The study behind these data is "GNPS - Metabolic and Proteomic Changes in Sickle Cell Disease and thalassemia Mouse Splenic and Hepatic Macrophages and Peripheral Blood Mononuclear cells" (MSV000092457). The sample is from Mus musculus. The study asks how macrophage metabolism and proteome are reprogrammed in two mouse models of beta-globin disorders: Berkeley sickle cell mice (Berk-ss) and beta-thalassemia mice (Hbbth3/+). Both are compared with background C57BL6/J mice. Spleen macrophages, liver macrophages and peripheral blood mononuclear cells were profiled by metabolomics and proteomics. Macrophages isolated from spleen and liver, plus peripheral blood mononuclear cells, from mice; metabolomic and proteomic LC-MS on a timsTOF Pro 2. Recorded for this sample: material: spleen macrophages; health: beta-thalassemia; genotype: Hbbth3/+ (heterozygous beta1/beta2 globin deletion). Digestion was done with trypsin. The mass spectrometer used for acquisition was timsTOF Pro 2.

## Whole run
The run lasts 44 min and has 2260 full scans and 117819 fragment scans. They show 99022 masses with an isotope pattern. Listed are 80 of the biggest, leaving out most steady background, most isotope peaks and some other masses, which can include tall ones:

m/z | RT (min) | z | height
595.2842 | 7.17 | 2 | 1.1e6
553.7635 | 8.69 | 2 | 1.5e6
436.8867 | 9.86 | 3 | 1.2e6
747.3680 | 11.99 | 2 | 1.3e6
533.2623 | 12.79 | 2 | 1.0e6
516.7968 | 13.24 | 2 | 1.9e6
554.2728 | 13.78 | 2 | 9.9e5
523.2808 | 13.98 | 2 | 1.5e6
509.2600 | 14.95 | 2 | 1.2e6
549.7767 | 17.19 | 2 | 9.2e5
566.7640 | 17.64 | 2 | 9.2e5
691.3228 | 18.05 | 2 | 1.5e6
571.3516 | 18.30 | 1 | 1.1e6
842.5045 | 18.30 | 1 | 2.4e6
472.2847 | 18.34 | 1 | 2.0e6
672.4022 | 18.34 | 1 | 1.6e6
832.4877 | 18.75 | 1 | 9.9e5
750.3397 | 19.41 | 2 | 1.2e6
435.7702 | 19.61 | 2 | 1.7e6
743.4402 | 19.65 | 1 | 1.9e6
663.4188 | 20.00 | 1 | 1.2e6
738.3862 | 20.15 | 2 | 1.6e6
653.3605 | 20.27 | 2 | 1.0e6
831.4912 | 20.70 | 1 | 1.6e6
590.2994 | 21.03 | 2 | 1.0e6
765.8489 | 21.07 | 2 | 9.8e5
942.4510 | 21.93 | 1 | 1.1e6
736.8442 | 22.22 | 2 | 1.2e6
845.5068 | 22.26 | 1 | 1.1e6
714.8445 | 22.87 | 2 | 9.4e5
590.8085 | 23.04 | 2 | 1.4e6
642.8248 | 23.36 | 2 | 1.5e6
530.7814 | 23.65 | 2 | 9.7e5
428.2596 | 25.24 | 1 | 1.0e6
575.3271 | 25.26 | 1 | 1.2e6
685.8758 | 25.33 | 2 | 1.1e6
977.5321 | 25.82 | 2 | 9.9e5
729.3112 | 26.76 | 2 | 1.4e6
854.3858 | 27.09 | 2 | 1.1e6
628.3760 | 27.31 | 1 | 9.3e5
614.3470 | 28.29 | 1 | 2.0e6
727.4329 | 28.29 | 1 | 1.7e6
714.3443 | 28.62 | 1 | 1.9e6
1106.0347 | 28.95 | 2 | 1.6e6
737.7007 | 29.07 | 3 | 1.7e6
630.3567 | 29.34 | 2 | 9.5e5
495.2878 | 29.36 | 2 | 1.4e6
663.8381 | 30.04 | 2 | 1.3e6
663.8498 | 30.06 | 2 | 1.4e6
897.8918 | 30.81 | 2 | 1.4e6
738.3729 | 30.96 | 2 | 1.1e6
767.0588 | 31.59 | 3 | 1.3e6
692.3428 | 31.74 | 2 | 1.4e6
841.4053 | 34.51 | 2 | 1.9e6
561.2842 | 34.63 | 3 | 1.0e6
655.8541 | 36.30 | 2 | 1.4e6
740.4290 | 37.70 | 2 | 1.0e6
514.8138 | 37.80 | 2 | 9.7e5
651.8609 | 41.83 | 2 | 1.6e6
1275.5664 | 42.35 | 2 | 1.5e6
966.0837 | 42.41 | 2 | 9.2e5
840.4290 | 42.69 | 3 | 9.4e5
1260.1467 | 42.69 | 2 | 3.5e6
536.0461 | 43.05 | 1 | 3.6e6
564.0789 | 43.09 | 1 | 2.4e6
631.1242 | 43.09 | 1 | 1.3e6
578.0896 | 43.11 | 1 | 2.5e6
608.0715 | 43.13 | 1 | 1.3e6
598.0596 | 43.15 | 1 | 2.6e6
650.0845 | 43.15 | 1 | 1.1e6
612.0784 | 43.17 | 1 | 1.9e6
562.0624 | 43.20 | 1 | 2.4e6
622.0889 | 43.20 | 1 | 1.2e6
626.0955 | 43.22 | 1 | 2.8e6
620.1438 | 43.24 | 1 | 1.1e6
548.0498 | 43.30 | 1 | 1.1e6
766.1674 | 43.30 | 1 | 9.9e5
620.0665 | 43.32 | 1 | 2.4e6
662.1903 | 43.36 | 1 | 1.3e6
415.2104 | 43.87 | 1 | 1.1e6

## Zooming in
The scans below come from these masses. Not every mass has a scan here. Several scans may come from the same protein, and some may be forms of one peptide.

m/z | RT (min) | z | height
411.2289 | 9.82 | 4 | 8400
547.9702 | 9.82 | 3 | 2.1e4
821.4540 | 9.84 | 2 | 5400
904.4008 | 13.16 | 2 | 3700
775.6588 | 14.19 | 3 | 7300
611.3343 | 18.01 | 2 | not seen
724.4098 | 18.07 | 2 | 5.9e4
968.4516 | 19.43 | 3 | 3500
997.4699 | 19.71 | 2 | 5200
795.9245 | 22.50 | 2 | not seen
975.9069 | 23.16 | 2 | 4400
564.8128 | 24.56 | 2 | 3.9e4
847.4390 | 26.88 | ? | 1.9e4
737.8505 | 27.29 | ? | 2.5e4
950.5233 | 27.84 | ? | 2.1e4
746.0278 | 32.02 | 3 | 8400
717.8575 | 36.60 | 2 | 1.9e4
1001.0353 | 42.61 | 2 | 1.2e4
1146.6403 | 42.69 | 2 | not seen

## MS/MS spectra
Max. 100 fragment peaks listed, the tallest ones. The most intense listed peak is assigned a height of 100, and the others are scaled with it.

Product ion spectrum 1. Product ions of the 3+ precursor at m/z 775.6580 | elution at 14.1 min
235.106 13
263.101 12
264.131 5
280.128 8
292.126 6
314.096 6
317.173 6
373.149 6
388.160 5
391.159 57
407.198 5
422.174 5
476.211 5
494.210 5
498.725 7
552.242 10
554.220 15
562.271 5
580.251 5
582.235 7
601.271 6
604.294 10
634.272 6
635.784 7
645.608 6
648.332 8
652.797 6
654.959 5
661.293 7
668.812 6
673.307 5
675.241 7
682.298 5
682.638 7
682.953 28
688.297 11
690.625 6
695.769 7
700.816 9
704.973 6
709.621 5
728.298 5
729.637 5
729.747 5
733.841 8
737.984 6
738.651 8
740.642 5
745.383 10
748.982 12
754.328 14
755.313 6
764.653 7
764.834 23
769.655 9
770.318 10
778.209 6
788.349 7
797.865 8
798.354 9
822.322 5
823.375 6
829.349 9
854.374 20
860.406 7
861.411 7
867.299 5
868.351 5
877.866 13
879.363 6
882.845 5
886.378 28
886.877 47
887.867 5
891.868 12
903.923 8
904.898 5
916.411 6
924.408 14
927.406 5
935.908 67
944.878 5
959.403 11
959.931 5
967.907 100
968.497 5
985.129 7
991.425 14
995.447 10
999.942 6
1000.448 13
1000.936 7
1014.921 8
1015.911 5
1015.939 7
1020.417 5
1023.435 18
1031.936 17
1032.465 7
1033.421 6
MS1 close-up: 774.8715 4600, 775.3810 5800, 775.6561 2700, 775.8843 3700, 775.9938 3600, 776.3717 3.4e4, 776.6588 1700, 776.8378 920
Fragment matches:
552.242,y4
924.408,y7 +DKE
995.447,y8 +A
562.271,y9 2+ +K
635.784,y10 2+ +M(+15.99)
764.834,y12 2+ +EE
829.349,y13 2+ +E
886.378,y14 2+ +N
967.907,y15 2+ +Y
645.608,y15 3+
1031.936,y16 2+ +Q
263.101,b2 +DF
391.159,b3 +Q
554.220,b4 +Y
745.383,y6-CH4SO
860.406,y7-CH4SO
854.374,y14-CH4SO 2+
877.866,y14-NH3 2+
935.908,y15-CH4SO 2+
959.403,y15-NH3 2+
1023.435,y16-NH3 2+
373.149,b3-H2O
235.106,a2
754.328,precursor-CH4SO 3+
769.655,precursor-H2O 3+
861.411,y7-CH4SO iso1
886.877,y14 2+ iso1
Hits:
1. DFQYNEEEM(+15.99)KADKEEM(+15.99)TR: 99%
Source protein: V-type proton ATPase subunit C 1 (Atp6v1c1, Q9Z1G3)

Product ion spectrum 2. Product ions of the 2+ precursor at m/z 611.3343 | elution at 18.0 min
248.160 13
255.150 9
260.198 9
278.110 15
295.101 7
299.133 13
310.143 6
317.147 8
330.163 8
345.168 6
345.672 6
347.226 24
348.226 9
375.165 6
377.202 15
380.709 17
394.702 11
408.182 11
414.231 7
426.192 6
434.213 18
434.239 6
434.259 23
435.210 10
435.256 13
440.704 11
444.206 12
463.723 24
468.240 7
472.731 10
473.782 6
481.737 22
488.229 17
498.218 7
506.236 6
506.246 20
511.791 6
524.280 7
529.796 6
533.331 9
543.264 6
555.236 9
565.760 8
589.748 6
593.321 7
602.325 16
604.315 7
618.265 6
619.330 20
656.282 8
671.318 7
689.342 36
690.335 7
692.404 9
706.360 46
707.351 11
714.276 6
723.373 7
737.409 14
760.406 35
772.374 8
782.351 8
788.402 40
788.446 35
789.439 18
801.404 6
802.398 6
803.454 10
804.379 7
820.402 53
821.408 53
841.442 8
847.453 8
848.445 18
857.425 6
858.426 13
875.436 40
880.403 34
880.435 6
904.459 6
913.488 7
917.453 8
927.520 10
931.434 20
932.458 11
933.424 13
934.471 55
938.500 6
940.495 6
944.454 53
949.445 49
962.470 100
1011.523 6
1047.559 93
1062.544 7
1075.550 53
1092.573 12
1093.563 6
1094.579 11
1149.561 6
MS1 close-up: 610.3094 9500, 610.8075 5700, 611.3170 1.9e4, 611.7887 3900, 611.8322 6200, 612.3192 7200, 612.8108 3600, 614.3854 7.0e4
Fragment matches:
260.198,y2 +LK
347.226,y3 +S
434.259,y4 +S
533.331,y5 +V
788.446,y8 +PGT
529.796,y10 2+ +NR
278.110,b2 +YN
434.213,b3 +R
689.342,b6 +PGT
345.168,b6 2+
788.402,b7 +V
394.702,b7 2+
875.436,b8 +S
962.470,b9 +S
481.737,b9 2+
1075.550,b10 +L
927.520,y9-NH3
671.318,b6-H2O
857.425,b8-H2O
858.426,b8-NH3
944.454,b9-H2O
472.731,b9-H2O 2+
760.406,a7
934.471,a9
1047.559,a10
602.325,precursor-H2O 2+
Hits:
1. YNRPGTVSSLK: 99%
Source protein: Protein DEK (Dek, Q7TNV0)

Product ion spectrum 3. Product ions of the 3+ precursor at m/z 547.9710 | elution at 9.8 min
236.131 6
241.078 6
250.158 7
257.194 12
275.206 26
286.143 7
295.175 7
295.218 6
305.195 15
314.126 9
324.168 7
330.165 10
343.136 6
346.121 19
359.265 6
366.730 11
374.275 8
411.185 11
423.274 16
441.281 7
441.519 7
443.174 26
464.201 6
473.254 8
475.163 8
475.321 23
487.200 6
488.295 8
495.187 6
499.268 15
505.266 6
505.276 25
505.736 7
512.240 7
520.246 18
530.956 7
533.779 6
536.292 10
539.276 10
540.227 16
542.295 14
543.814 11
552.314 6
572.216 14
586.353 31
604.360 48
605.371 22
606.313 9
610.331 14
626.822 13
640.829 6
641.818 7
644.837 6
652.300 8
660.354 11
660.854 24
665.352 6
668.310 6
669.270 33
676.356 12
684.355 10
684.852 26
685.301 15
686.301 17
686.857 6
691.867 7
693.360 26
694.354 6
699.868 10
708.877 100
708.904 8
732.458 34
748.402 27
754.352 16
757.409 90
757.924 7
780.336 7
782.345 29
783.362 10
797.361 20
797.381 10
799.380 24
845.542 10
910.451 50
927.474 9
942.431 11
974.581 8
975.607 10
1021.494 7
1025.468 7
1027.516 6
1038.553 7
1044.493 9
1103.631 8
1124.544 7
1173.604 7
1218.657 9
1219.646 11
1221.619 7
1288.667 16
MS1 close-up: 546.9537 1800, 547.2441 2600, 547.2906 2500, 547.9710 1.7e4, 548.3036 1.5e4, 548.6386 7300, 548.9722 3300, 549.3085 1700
Fragment matches:
275.206,y2 +KK
374.275,y3 +V
475.321,y4 +T
604.360,y5 +E
732.458,y6 +K
366.730,y6 2+
845.542,y7 +L
423.274,y7 2+
974.581,y8 +E
1103.631,y9 +E
552.314,y9 2+
1218.657,y10 +D
660.354,y11 2+ +T
708.877,y12 2+ +P
757.409,y13 2+ +P
505.276,y13 3+
539.276,b5
668.310,b6 +E
797.361,b7 +E
910.451,b8 +L
1038.553,b9 +K
684.355,b12 2+ +ETV
748.402,b13 2+ +K
257.194,y2-H2O
586.353,y5-H2O
699.868,y12-H2O 2+
305.195,b3-H2O
780.336,b7-NH3
542.295,precursor-NH3 3+
330.165,int. ETV
346.121,int. TDE
411.185,int. PPTD
443.174,int. PTDE
475.163,int. TDEE
487.200,int. DEEL
540.227,int. PPTDE
572.216,int. PTDEE
669.270,int. PPTDEE
685.301,int. PTDEEL
Hits:
1. KPPTDEELKETVKK: 99%
Source protein: Protein DEK (Dek, Q7TNV0)

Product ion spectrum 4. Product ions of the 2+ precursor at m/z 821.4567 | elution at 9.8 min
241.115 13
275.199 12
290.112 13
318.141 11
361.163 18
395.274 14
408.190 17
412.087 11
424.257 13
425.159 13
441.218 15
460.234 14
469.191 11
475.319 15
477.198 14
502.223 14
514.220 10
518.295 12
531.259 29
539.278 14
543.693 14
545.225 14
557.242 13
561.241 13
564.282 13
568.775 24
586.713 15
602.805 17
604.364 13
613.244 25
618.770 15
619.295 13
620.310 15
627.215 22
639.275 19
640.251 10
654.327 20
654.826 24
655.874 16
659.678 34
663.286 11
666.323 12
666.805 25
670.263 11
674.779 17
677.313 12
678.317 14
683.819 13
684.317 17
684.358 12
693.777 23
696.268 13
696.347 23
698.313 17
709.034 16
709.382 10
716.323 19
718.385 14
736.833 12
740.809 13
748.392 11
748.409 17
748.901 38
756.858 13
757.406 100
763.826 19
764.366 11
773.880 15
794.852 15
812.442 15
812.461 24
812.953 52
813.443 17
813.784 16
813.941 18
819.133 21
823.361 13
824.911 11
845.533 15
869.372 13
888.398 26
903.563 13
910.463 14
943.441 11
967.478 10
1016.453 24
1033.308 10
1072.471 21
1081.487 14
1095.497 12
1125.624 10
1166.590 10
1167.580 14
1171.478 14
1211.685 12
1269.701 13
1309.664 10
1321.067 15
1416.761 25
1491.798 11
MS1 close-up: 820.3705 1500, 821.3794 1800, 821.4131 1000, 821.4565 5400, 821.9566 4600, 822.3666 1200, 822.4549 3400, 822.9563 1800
The same neutral mass as scan 3, at another charge and at about the same time. Recurring here: scan 3's b5, b8, b12 2+, b13 2+, y4, y5, y7 and y13 2+.
Fragment matches:
475.319,y4
604.364,y5 +E
845.533,y7 +LK
1416.761,y12
757.406,y13 2+ +P
424.257,b4
539.278,b5 +D
910.463,b8 +EEL
1167.580,b10 +KE
684.358,b12 2+ +TV
748.409,b13 2+ +K
748.901,y13-NH3 2+
812.442,precursor-H2O 2+
812.953,precursor-NH3 2+
Hits:
1. KPPTDEELKETVKK: 99%
Source protein: Protein DEK (Dek, Q7TNV0)

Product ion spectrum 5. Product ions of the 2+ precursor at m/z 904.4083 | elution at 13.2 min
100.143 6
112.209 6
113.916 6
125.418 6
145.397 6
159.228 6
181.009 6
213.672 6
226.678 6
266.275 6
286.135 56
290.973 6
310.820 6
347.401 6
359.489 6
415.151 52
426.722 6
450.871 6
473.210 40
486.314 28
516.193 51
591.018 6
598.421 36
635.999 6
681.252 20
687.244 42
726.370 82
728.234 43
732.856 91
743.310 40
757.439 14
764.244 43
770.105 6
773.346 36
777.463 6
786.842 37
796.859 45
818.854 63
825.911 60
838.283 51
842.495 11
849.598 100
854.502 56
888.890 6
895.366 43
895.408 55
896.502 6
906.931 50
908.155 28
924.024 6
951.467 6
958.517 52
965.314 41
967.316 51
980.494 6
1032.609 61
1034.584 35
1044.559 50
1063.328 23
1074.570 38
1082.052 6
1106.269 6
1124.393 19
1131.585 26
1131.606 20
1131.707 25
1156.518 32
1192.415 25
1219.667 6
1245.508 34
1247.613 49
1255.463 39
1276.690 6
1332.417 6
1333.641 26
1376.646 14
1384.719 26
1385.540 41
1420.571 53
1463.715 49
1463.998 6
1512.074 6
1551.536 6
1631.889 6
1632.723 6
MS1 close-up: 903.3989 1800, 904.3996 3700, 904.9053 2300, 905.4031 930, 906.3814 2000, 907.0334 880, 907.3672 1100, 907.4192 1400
Fragment matches:
598.421,y5
842.495,y7 +DE
1044.559,y9 +SD
1131.585,y10 +S
764.244,b7
415.151,b4-H2O
1063.328,b10-H2O
895.408,precursor-H2O 2+
Hits:
1. ESESEDSSDDEPLIKK: 90%
Source protein: Protein DEK (Dek, Q7TNV0)

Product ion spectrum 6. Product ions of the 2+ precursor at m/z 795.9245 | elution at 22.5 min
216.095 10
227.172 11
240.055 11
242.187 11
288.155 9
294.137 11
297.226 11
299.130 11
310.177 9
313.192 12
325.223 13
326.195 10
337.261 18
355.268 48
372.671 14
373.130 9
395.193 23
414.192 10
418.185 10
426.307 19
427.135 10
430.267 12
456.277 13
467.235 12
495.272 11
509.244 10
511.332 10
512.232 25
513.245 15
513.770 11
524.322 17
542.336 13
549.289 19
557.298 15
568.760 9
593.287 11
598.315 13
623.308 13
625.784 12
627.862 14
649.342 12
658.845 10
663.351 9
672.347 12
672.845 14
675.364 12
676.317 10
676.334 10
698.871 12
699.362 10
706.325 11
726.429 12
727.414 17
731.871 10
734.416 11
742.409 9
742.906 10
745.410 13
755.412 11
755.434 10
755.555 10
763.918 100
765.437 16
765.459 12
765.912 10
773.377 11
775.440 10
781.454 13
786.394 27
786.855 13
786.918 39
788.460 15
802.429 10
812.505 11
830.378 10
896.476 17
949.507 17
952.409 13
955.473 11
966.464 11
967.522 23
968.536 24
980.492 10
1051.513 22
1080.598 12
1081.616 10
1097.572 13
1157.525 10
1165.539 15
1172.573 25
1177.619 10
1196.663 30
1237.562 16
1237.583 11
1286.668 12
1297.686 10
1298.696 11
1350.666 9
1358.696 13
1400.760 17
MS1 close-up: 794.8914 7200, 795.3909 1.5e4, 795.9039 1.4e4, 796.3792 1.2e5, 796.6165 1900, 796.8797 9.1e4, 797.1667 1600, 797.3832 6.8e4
Fragment matches:
395.193,y3 +TM(+15.99)K
623.308,y5 +EV
1165.539,y10
731.871,y13 2+ +LLA
242.187,b2 +KL
355.268,b3 +L
426.307,b4 +A
968.536,b9
1097.572,b10 +E
549.289,b10 2+
1196.663,b11 +V
1297.686,b12 +T
649.342,b12 2+
1172.573,y11-CH4SO
337.261,b3-H2O
763.918,precursor-CH4SO 2+
786.918,precursor-H2O 2+
414.192,int. DANL
1298.696,b12 iso1
Hits:
1. KLLADANLEEVTM(+15.99)K: 99%
Source protein: Protein DEK (Dek, Q7TNV0)
Apparently also in the isolation window: RLEPVVSDAIYDSK [z=2] - y4 512.232, b7 781.454, b8 896.476, b10 1080.598

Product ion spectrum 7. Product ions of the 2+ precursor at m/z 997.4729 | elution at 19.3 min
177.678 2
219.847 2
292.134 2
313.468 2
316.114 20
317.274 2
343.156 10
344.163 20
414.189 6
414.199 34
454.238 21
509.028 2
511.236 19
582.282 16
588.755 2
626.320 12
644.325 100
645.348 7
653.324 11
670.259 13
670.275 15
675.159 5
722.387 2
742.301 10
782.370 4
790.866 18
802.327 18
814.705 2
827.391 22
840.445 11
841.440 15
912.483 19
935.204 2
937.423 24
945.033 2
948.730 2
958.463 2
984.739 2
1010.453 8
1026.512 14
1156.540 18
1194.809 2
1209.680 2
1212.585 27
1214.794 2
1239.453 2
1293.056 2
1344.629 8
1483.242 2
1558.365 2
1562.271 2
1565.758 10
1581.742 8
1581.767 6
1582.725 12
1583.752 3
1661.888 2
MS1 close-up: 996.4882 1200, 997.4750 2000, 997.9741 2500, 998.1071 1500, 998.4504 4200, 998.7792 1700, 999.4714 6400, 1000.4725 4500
Fragment matches:
644.325,y6
840.445,y8 +PV
1026.512,y10 +DA
1212.585,y12 +GE
790.866,y16 2+
343.156,b4
414.199,b5 +A
582.282,b7 +PA
653.324,b8 +A
782.370,b9 +E
626.320,y6-H2O
316.114,int. EGE
Hits:
1. (+42.01)-SAAAAPAAEGEDAPVPPSSEK: 90%
Source protein: Protein DEK (Dek, Q7TNV0)

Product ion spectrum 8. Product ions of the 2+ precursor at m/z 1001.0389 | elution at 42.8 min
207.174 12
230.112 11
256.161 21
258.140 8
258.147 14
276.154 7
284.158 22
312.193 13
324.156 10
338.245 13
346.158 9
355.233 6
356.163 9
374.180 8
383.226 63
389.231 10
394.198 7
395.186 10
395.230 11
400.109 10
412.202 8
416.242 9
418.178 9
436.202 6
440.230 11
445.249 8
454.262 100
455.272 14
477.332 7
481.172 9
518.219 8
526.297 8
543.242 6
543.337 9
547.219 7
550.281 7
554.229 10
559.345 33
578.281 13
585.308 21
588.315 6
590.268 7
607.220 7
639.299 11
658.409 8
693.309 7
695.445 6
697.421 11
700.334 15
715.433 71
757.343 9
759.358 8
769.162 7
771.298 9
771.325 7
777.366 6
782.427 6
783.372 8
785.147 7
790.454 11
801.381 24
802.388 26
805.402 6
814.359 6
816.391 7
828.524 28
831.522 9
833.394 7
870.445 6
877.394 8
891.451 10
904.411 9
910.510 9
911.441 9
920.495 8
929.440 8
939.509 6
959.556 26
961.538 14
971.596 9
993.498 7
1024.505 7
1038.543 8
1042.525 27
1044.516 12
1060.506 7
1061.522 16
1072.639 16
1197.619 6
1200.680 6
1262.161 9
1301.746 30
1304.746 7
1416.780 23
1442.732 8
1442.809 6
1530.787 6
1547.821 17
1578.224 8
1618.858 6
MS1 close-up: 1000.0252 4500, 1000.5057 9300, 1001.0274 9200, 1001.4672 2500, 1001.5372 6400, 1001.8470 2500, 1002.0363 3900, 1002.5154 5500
Fragment matches:
276.154,y2 +EK
559.345,y5 +GLI
658.409,y6 +V
715.433,y7 +G
828.524,y8 +L
959.556,y9 +M
1072.639,y10 +L
1200.680,y11 +Q
1301.746,y12 +T
1416.780,y13 +D
1547.821,y14 +M
1618.858,y15 +A
284.158,b3 +(+42.01)-AAV
383.226,b4 +V
454.262,b5 +A
585.308,b6 +M
700.334,b7 +D
801.381,b8 +T
929.440,b9 +Q
1042.525,b10 +L
1442.732,b14
258.147,y2-H2O
697.421,y7-H2O
1530.787,y14-NH3
783.372,b8-H2O
911.441,b9-H2O
1024.505,b10-H2O
256.161,a3
355.233,a4
230.112,int. TQ
Hits:
1. (+42.01)-AAVVAMDTQLMLGVGLIEK: 99%
Source protein: DENN domain-containing protein 10 (Dennd10, Q9D8N2)

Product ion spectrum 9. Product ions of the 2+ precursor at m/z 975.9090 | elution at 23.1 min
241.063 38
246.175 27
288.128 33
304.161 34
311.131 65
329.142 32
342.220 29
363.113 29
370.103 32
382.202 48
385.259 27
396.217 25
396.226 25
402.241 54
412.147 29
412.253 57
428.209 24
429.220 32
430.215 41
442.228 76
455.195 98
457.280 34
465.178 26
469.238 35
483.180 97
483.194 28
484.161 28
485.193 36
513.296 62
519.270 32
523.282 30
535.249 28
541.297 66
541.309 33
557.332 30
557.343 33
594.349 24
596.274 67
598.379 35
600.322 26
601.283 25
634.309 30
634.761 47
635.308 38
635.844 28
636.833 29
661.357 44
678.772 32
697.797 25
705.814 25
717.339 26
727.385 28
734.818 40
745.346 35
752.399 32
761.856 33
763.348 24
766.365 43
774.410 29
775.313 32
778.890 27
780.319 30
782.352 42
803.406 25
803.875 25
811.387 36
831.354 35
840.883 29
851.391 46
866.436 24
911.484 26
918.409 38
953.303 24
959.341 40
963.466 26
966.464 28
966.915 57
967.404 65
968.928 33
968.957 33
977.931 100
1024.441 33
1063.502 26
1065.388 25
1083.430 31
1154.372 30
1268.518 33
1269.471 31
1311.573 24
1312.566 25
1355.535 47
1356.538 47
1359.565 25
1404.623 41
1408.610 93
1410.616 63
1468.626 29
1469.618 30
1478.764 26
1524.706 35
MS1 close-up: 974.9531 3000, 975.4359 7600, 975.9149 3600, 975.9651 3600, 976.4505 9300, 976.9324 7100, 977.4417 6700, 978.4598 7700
Fragment matches:
519.270,y4
763.348,y6 +DE
1024.441,y9 +SSS
1268.518,y11 +DE
634.761,y11 2+
1355.535,y12 +S
1468.626,y13 +L
734.818,y13 2+
241.063,b2 +C(+39.99)P
370.103,b3 +E
483.194,b4 +I
596.274,b5 +L
745.346,y6-H2O
782.352,y14-H2O 2+
465.178,b4-H2O
780.319,b7-H2O
1083.430,b10-H2O
455.195,a4
966.915,precursor-H2O 2+
967.404,precursor-NH3 2+
1356.538,y12 iso1
1469.618,y13 iso1
Hits:
1. C(+39.99)PEILSDESSSDEDEKK: 75%
Source protein: Protein DEK (Dek, Q7TNV0), if the peptide is right

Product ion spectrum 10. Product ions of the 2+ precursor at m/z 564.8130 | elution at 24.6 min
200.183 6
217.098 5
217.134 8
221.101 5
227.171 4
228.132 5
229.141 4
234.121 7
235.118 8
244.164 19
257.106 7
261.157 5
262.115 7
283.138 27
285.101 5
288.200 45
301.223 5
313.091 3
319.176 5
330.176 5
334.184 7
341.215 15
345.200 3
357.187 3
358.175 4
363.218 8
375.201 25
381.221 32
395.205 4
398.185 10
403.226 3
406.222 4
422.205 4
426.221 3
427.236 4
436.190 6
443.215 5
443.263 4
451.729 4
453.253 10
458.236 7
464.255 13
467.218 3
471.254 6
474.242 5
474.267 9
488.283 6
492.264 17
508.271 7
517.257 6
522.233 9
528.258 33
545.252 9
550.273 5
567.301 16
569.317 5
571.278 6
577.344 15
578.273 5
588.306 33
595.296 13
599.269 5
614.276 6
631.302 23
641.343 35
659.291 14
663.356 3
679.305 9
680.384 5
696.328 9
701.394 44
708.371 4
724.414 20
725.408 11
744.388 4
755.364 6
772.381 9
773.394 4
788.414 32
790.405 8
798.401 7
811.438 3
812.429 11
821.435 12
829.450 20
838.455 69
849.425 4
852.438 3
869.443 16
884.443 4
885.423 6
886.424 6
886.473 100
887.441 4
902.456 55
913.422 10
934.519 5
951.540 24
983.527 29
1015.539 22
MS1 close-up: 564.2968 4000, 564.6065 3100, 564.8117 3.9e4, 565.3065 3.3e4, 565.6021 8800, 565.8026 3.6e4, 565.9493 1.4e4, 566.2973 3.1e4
Fragment matches:
244.164,y2 +PK
381.221,y3 +H
528.258,y4 +M(+15.99)
641.343,y5 +L
788.414,y6 +F
902.456,y7 +N
451.729,y7 2+
1015.539,y8 +L
508.271,y8 2+
341.215,b3 +ILN
488.283,b4 +F
577.344,y5-CH4SO
724.414,y6-CH4SO
838.455,y7-CH4SO
885.423,y7-NH3
443.215,y7-NH3 2+
951.540,y8-CH4SO
471.254,b4-NH3
375.201,int. LNF
398.185,int. LM(+15.99)H
522.233,int. NFLM(+15.99)
545.252,int. FLM(+15.99)H
886.424,y7-NH3 iso1
Hits:
1. ILNFLM(+15.99)HPK: 99%
Source protein: Protein DEK (Dek, Q7TNV0)

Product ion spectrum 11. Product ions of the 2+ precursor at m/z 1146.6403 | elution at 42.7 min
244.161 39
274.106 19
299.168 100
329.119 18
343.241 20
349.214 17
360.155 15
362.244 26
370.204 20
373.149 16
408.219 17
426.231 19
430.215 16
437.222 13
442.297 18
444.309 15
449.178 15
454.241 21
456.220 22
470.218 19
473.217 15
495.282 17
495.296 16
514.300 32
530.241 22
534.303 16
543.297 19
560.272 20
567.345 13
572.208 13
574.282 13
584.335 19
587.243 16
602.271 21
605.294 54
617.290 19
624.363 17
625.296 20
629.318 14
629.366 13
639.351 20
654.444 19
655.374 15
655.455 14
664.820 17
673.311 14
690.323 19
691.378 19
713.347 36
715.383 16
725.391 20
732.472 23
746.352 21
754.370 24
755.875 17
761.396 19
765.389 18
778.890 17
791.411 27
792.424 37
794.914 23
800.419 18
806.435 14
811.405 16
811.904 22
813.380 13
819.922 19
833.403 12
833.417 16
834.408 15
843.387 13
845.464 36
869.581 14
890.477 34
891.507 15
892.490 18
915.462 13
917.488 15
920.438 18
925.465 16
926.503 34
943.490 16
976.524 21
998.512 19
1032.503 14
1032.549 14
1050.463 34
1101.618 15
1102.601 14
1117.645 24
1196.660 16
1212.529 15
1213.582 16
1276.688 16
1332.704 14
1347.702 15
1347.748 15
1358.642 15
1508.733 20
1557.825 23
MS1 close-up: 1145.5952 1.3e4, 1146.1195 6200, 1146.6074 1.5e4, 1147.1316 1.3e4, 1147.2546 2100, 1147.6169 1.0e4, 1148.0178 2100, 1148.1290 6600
Fragment matches:
343.241,y3 +VPK
442.297,y4 +V
654.444,y6 +LV
605.294,b5
833.403,b7 +LD
920.438,b8 +S
1212.529,b10 +EY
819.922,b14 2+
1508.733,b13-NH3
754.370,b13-H2O 2+
811.405,b14-NH3 2+
917.488,b16-NH3 2+
811.904,b14-NH3 2+ iso1
Hits:
1. KDDFVLDSEYLVTLLVVVPK: 90%
Source protein: V-type proton ATPase subunit C 1 (Atp6v1c1, Q9Z1G3)
Apparently also in the isolation window: INALTAASEAAC(+57.02)LIVSVDETIK [z=2] - b7 655.374, y7 791.411, y8 890.477, y11 1276.688

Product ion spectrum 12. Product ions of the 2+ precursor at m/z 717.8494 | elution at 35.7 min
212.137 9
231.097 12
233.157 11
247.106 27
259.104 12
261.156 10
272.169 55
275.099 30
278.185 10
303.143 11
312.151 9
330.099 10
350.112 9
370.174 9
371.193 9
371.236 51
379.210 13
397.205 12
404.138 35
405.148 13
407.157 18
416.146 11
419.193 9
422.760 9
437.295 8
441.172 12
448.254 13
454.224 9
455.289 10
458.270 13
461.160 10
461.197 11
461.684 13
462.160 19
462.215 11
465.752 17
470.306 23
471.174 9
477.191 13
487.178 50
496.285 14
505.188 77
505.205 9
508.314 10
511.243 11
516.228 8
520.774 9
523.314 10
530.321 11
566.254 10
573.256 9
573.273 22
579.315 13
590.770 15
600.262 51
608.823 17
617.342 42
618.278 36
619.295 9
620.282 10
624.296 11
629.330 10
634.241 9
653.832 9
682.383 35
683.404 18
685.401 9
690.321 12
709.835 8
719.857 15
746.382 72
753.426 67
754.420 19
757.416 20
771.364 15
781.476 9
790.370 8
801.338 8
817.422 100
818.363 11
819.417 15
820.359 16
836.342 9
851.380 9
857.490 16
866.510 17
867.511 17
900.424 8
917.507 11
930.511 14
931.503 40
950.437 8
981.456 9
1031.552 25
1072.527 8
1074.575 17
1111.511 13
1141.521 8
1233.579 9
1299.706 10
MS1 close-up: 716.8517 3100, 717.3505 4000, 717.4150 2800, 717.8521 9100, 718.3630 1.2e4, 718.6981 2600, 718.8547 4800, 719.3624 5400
Fragment matches:
272.169,y2 +PR
371.236,y3 +V
470.306,y4 +V
617.342,y5 +M(+15.99)
746.382,y6 +E
817.422,y7 +A
930.511,y8 +L
465.752,y8 2+
1031.552,y9 +T
275.099,b2 +(-17.03)-QY
404.138,b3 +E
505.188,b4 +T
618.278,b5 +L
818.363,b7 +AE
682.383,y6-CH4SO
753.426,y7-CH4SO
653.832,y11-NH3 2+
487.178,b4-H2O
600.262,b5-H2O
801.338,b7-NH3
247.106,a2
477.191,a4
231.097,int. ET
Hits:
1. (-17.03)-QYETLAEM(+15.99)VVPR: 99%
Source protein: V-type proton ATPase subunit C 1 (Atp6v1c1, Q9Z1G3)

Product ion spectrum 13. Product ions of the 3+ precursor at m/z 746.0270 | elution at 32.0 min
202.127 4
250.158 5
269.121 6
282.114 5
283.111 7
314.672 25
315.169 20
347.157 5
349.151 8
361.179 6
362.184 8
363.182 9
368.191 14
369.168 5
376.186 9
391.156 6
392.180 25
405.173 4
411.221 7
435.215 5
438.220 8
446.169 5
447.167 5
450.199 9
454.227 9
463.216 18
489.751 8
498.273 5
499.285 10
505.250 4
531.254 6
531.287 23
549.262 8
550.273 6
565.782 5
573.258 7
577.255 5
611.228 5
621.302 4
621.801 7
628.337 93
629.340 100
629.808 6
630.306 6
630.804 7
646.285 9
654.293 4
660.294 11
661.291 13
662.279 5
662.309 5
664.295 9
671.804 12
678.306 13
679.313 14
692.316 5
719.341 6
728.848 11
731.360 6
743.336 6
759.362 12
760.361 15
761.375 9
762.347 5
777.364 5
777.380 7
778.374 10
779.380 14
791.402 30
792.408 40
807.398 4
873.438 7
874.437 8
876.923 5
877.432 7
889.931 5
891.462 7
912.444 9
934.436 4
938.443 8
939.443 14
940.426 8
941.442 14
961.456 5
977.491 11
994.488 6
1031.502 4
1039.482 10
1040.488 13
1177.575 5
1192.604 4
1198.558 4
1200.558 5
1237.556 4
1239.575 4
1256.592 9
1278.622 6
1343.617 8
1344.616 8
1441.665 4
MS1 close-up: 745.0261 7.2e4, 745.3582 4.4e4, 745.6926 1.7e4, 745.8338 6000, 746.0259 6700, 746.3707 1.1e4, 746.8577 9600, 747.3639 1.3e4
Fragment matches: no assignments
Hits: none found

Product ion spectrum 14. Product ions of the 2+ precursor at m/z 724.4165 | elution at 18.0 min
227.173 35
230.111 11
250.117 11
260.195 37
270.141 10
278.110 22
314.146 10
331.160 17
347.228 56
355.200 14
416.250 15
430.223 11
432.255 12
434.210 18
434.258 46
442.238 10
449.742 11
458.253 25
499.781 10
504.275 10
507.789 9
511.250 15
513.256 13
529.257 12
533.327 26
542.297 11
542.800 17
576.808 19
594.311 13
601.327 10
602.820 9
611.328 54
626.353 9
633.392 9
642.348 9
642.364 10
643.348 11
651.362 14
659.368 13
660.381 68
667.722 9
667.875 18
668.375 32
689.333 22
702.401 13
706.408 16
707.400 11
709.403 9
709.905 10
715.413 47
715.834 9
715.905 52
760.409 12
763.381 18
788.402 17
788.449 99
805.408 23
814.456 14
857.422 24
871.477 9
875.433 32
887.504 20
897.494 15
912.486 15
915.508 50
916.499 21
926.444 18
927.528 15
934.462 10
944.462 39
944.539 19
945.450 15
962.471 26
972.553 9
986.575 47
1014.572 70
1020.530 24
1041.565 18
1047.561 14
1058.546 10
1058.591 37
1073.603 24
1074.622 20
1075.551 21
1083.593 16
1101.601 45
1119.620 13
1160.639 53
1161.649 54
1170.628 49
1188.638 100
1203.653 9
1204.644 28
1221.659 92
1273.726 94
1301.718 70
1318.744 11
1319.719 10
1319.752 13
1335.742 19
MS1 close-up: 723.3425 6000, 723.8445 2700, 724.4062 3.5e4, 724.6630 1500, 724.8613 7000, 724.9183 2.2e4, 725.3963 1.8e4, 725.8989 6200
Compared with scan 2, this peptide measures about 226.16 Da heavier. The peaks in common include that scan's y2, y3, y4, y5 and y8. Moved by the same mass, divided by the ion's charge: that scan's b2 to 504.275 (b4 here), b3 to 660.381 (b5 here), b6 to 915.508 (b8 here), b6 2+ to 458.253 (b8 2+ here), b7 to 1014.572 (b9 here).
Fragment matches:
260.195,y2 +LK
347.228,y3 +S
434.258,y4 +S
533.327,y5 +V
788.449,y8 +PGT
944.539,y9 +R
1058.591,y10 +N
1221.659,y11 +Y
611.328,y11 2+
667.875,y12 2+ +L
227.173,b2 +LL
504.275,b4 +YN
660.381,b5 +R
814.456,b7 +PG
915.508,b8 +T
458.253,b8 2+
1014.572,b9 +V
507.789,b9 2+
1101.601,b10 +S
1188.638,b11 +S
1301.718,b12 +L
651.362,b12 2+
416.250,y4-H2O
927.528,y9-NH3
1041.565,y10-NH3
1203.653,y11-H2O
1204.644,y11-NH3
602.820,y11-NH3 2+
659.368,y12-NH3 2+
642.364,b5-H2O
643.348,b5-NH3
897.494,b8-H2O
449.742,b8-NH3 2+
1083.593,b10-H2O
542.297,b10-H2O 2+
542.800,b10-NH3 2+
1170.628,b11-H2O
887.504,a8
986.575,a9
1073.603,a10
1160.639,a11
1273.726,a12
715.413,precursor-H2O 2+
715.905,precursor-NH3 2+
250.117,int. YN-CO
278.110,int. YN
434.210,int. YNR
529.257,int. PGTVSS
1161.649,a11 iso1
Hits:
1. LLYNRPGTVSSLK: 99%
Source protein: Protein DEK (Dek, Q7TNV0)

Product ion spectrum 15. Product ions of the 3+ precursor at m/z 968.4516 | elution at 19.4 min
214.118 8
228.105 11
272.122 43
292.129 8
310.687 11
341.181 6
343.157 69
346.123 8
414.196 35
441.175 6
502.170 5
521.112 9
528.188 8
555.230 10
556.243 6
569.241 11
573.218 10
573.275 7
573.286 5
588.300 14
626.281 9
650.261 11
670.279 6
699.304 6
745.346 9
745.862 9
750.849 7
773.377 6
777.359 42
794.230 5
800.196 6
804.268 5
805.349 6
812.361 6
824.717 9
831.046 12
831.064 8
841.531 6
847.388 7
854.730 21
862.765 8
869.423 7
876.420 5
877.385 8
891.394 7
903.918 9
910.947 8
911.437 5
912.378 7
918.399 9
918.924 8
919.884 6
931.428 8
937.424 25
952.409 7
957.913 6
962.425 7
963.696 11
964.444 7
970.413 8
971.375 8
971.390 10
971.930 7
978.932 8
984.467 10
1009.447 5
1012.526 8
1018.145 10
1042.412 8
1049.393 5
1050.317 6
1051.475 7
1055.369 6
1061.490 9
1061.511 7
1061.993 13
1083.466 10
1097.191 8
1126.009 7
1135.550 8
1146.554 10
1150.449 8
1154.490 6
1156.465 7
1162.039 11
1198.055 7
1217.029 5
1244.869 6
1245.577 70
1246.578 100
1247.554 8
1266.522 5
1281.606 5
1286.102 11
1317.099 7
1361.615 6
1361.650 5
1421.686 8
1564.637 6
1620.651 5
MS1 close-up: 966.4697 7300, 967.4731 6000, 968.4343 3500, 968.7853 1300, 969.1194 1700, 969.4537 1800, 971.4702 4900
Compared with scan 7, this peptide measures about 909.40 Da heavier. Recurring here: that scan's b4 and b5. Shifted by that mass, divided by the ion's charge: that scan's y16 2+ to 1245.577 (y24 2+ here).
Fragment matches:
573.286,y5
777.359,y14 2+
910.947,y17 2+ +APV
1061.490,y20 2+ +GED
1126.009,y21 2+ +E
1245.577,y24 2+ +PAA
272.122,b3 +(+42.01)-SAA
343.157,b4 +A
414.196,b5 +A
1083.466,b12
1154.490,b13 +A
214.118,int. AAA
1061.993,y20 2+ iso1
Hits:
1. (+42.01)-SAAAAPAAEGEDAPVPPSSEKEPEM(+15.99)PGPR: 90%
Source protein: Protein DEK (Dek, Q7TNV0)

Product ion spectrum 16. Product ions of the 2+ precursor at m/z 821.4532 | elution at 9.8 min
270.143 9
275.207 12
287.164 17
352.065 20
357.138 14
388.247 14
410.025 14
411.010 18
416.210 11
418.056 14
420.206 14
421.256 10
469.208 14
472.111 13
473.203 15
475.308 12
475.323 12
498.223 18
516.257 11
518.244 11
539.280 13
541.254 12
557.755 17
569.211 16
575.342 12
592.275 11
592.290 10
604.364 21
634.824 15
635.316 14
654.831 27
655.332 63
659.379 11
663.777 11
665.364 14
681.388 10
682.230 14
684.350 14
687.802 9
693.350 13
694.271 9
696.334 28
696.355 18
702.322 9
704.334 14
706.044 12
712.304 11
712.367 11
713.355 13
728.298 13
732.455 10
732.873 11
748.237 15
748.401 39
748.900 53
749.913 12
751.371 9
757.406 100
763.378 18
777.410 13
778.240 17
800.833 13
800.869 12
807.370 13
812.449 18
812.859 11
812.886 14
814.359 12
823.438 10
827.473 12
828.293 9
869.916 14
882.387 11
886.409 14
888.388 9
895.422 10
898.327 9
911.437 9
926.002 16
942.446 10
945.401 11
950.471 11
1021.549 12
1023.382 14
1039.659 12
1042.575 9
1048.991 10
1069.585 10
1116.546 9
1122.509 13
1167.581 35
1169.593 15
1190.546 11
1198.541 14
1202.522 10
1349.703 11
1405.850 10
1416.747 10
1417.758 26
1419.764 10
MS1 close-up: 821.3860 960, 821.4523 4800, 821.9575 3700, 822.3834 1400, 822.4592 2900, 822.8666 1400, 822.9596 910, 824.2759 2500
Same neutral mass as scan 3, in a different charge state and at about the same time. The peaks in common include that scan's b5, b12 2+, b13 2+, y2, y4, y5, y6 and y13 2+.
Fragment matches:
275.207,y2 +KK
475.323,y4 +TV
604.364,y5 +E
732.455,y6 +K
1416.747,y12
757.406,y13 2+ +P
539.280,b5
1167.581,b10
634.824,b11 2+ +T
684.350,b12 2+ +V
748.401,b13 2+ +K
748.900,y13-NH3 2+
1349.703,b12-H2O
812.449,precursor-H2O 2+
Hits:
1. KPPTDEELKETVKK: 99%
Source protein: Protein DEK (Dek, Q7TNV0)

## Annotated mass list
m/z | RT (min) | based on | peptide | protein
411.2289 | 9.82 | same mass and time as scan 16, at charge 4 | KPPTDEELKETVKK | Dek
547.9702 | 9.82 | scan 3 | KPPTDEELKETVKK | Dek
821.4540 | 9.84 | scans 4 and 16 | KPPTDEELKETVKK | Dek
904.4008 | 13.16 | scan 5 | ESESEDSSDDEPLIKK | Dek
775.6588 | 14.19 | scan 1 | DFQYNEEEM(+15.99)KADKEEM(+15.99)TR | Atp6v1c1
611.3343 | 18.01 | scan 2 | YNRPGTVSSLK | Dek
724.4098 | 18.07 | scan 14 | LLYNRPGTVSSLK | Dek
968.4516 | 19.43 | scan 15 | (+42.01)-SAAAAPAAEGEDAPVPPSSEKEPEM(+15.99)PGPR | Dek
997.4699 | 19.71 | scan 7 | (+42.01)-SAAAAPAAEGEDAPVPPSSEK | Dek
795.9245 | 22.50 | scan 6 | KLLADANLEEVTM(+15.99)K | Dek
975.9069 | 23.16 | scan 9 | C(+39.99)PEILSDESSSDEDEKK (uncertain) | Dek, if the peptide is right
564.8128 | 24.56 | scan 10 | ILNFLM(+15.99)HPK | Dek
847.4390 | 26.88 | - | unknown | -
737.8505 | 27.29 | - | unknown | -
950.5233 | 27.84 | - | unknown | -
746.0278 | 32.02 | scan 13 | unknown | -
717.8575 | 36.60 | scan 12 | (-17.03)-QYETLAEM(+15.99)VVPR | Atp6v1c1
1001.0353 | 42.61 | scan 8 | (+42.01)-AAVVAMDTQLMLGVGLIEK | Dennd10
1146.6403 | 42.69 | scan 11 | KDDFVLDSEYLVTLLVVVPK | Atp6v1c1

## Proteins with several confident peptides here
- Scans 1, 11 and 12: 3 peptides of V-type proton ATPase subunit C 1 (Atp6v1c1, Q9Z1G3). These scans cover residues 172-191, 200-211 and 250-267 of its 382 residues.
- Scans 2, 3, 4, 5, 6, 7, 10, 14, 15 and 16: 8 peptides of Protein DEK (Dek, Q7TNV0). These scans cover residues 2-30, 116-128, 183-191, 305-320 and 323-349 of its 380 residues. Scan 9 may belong here too.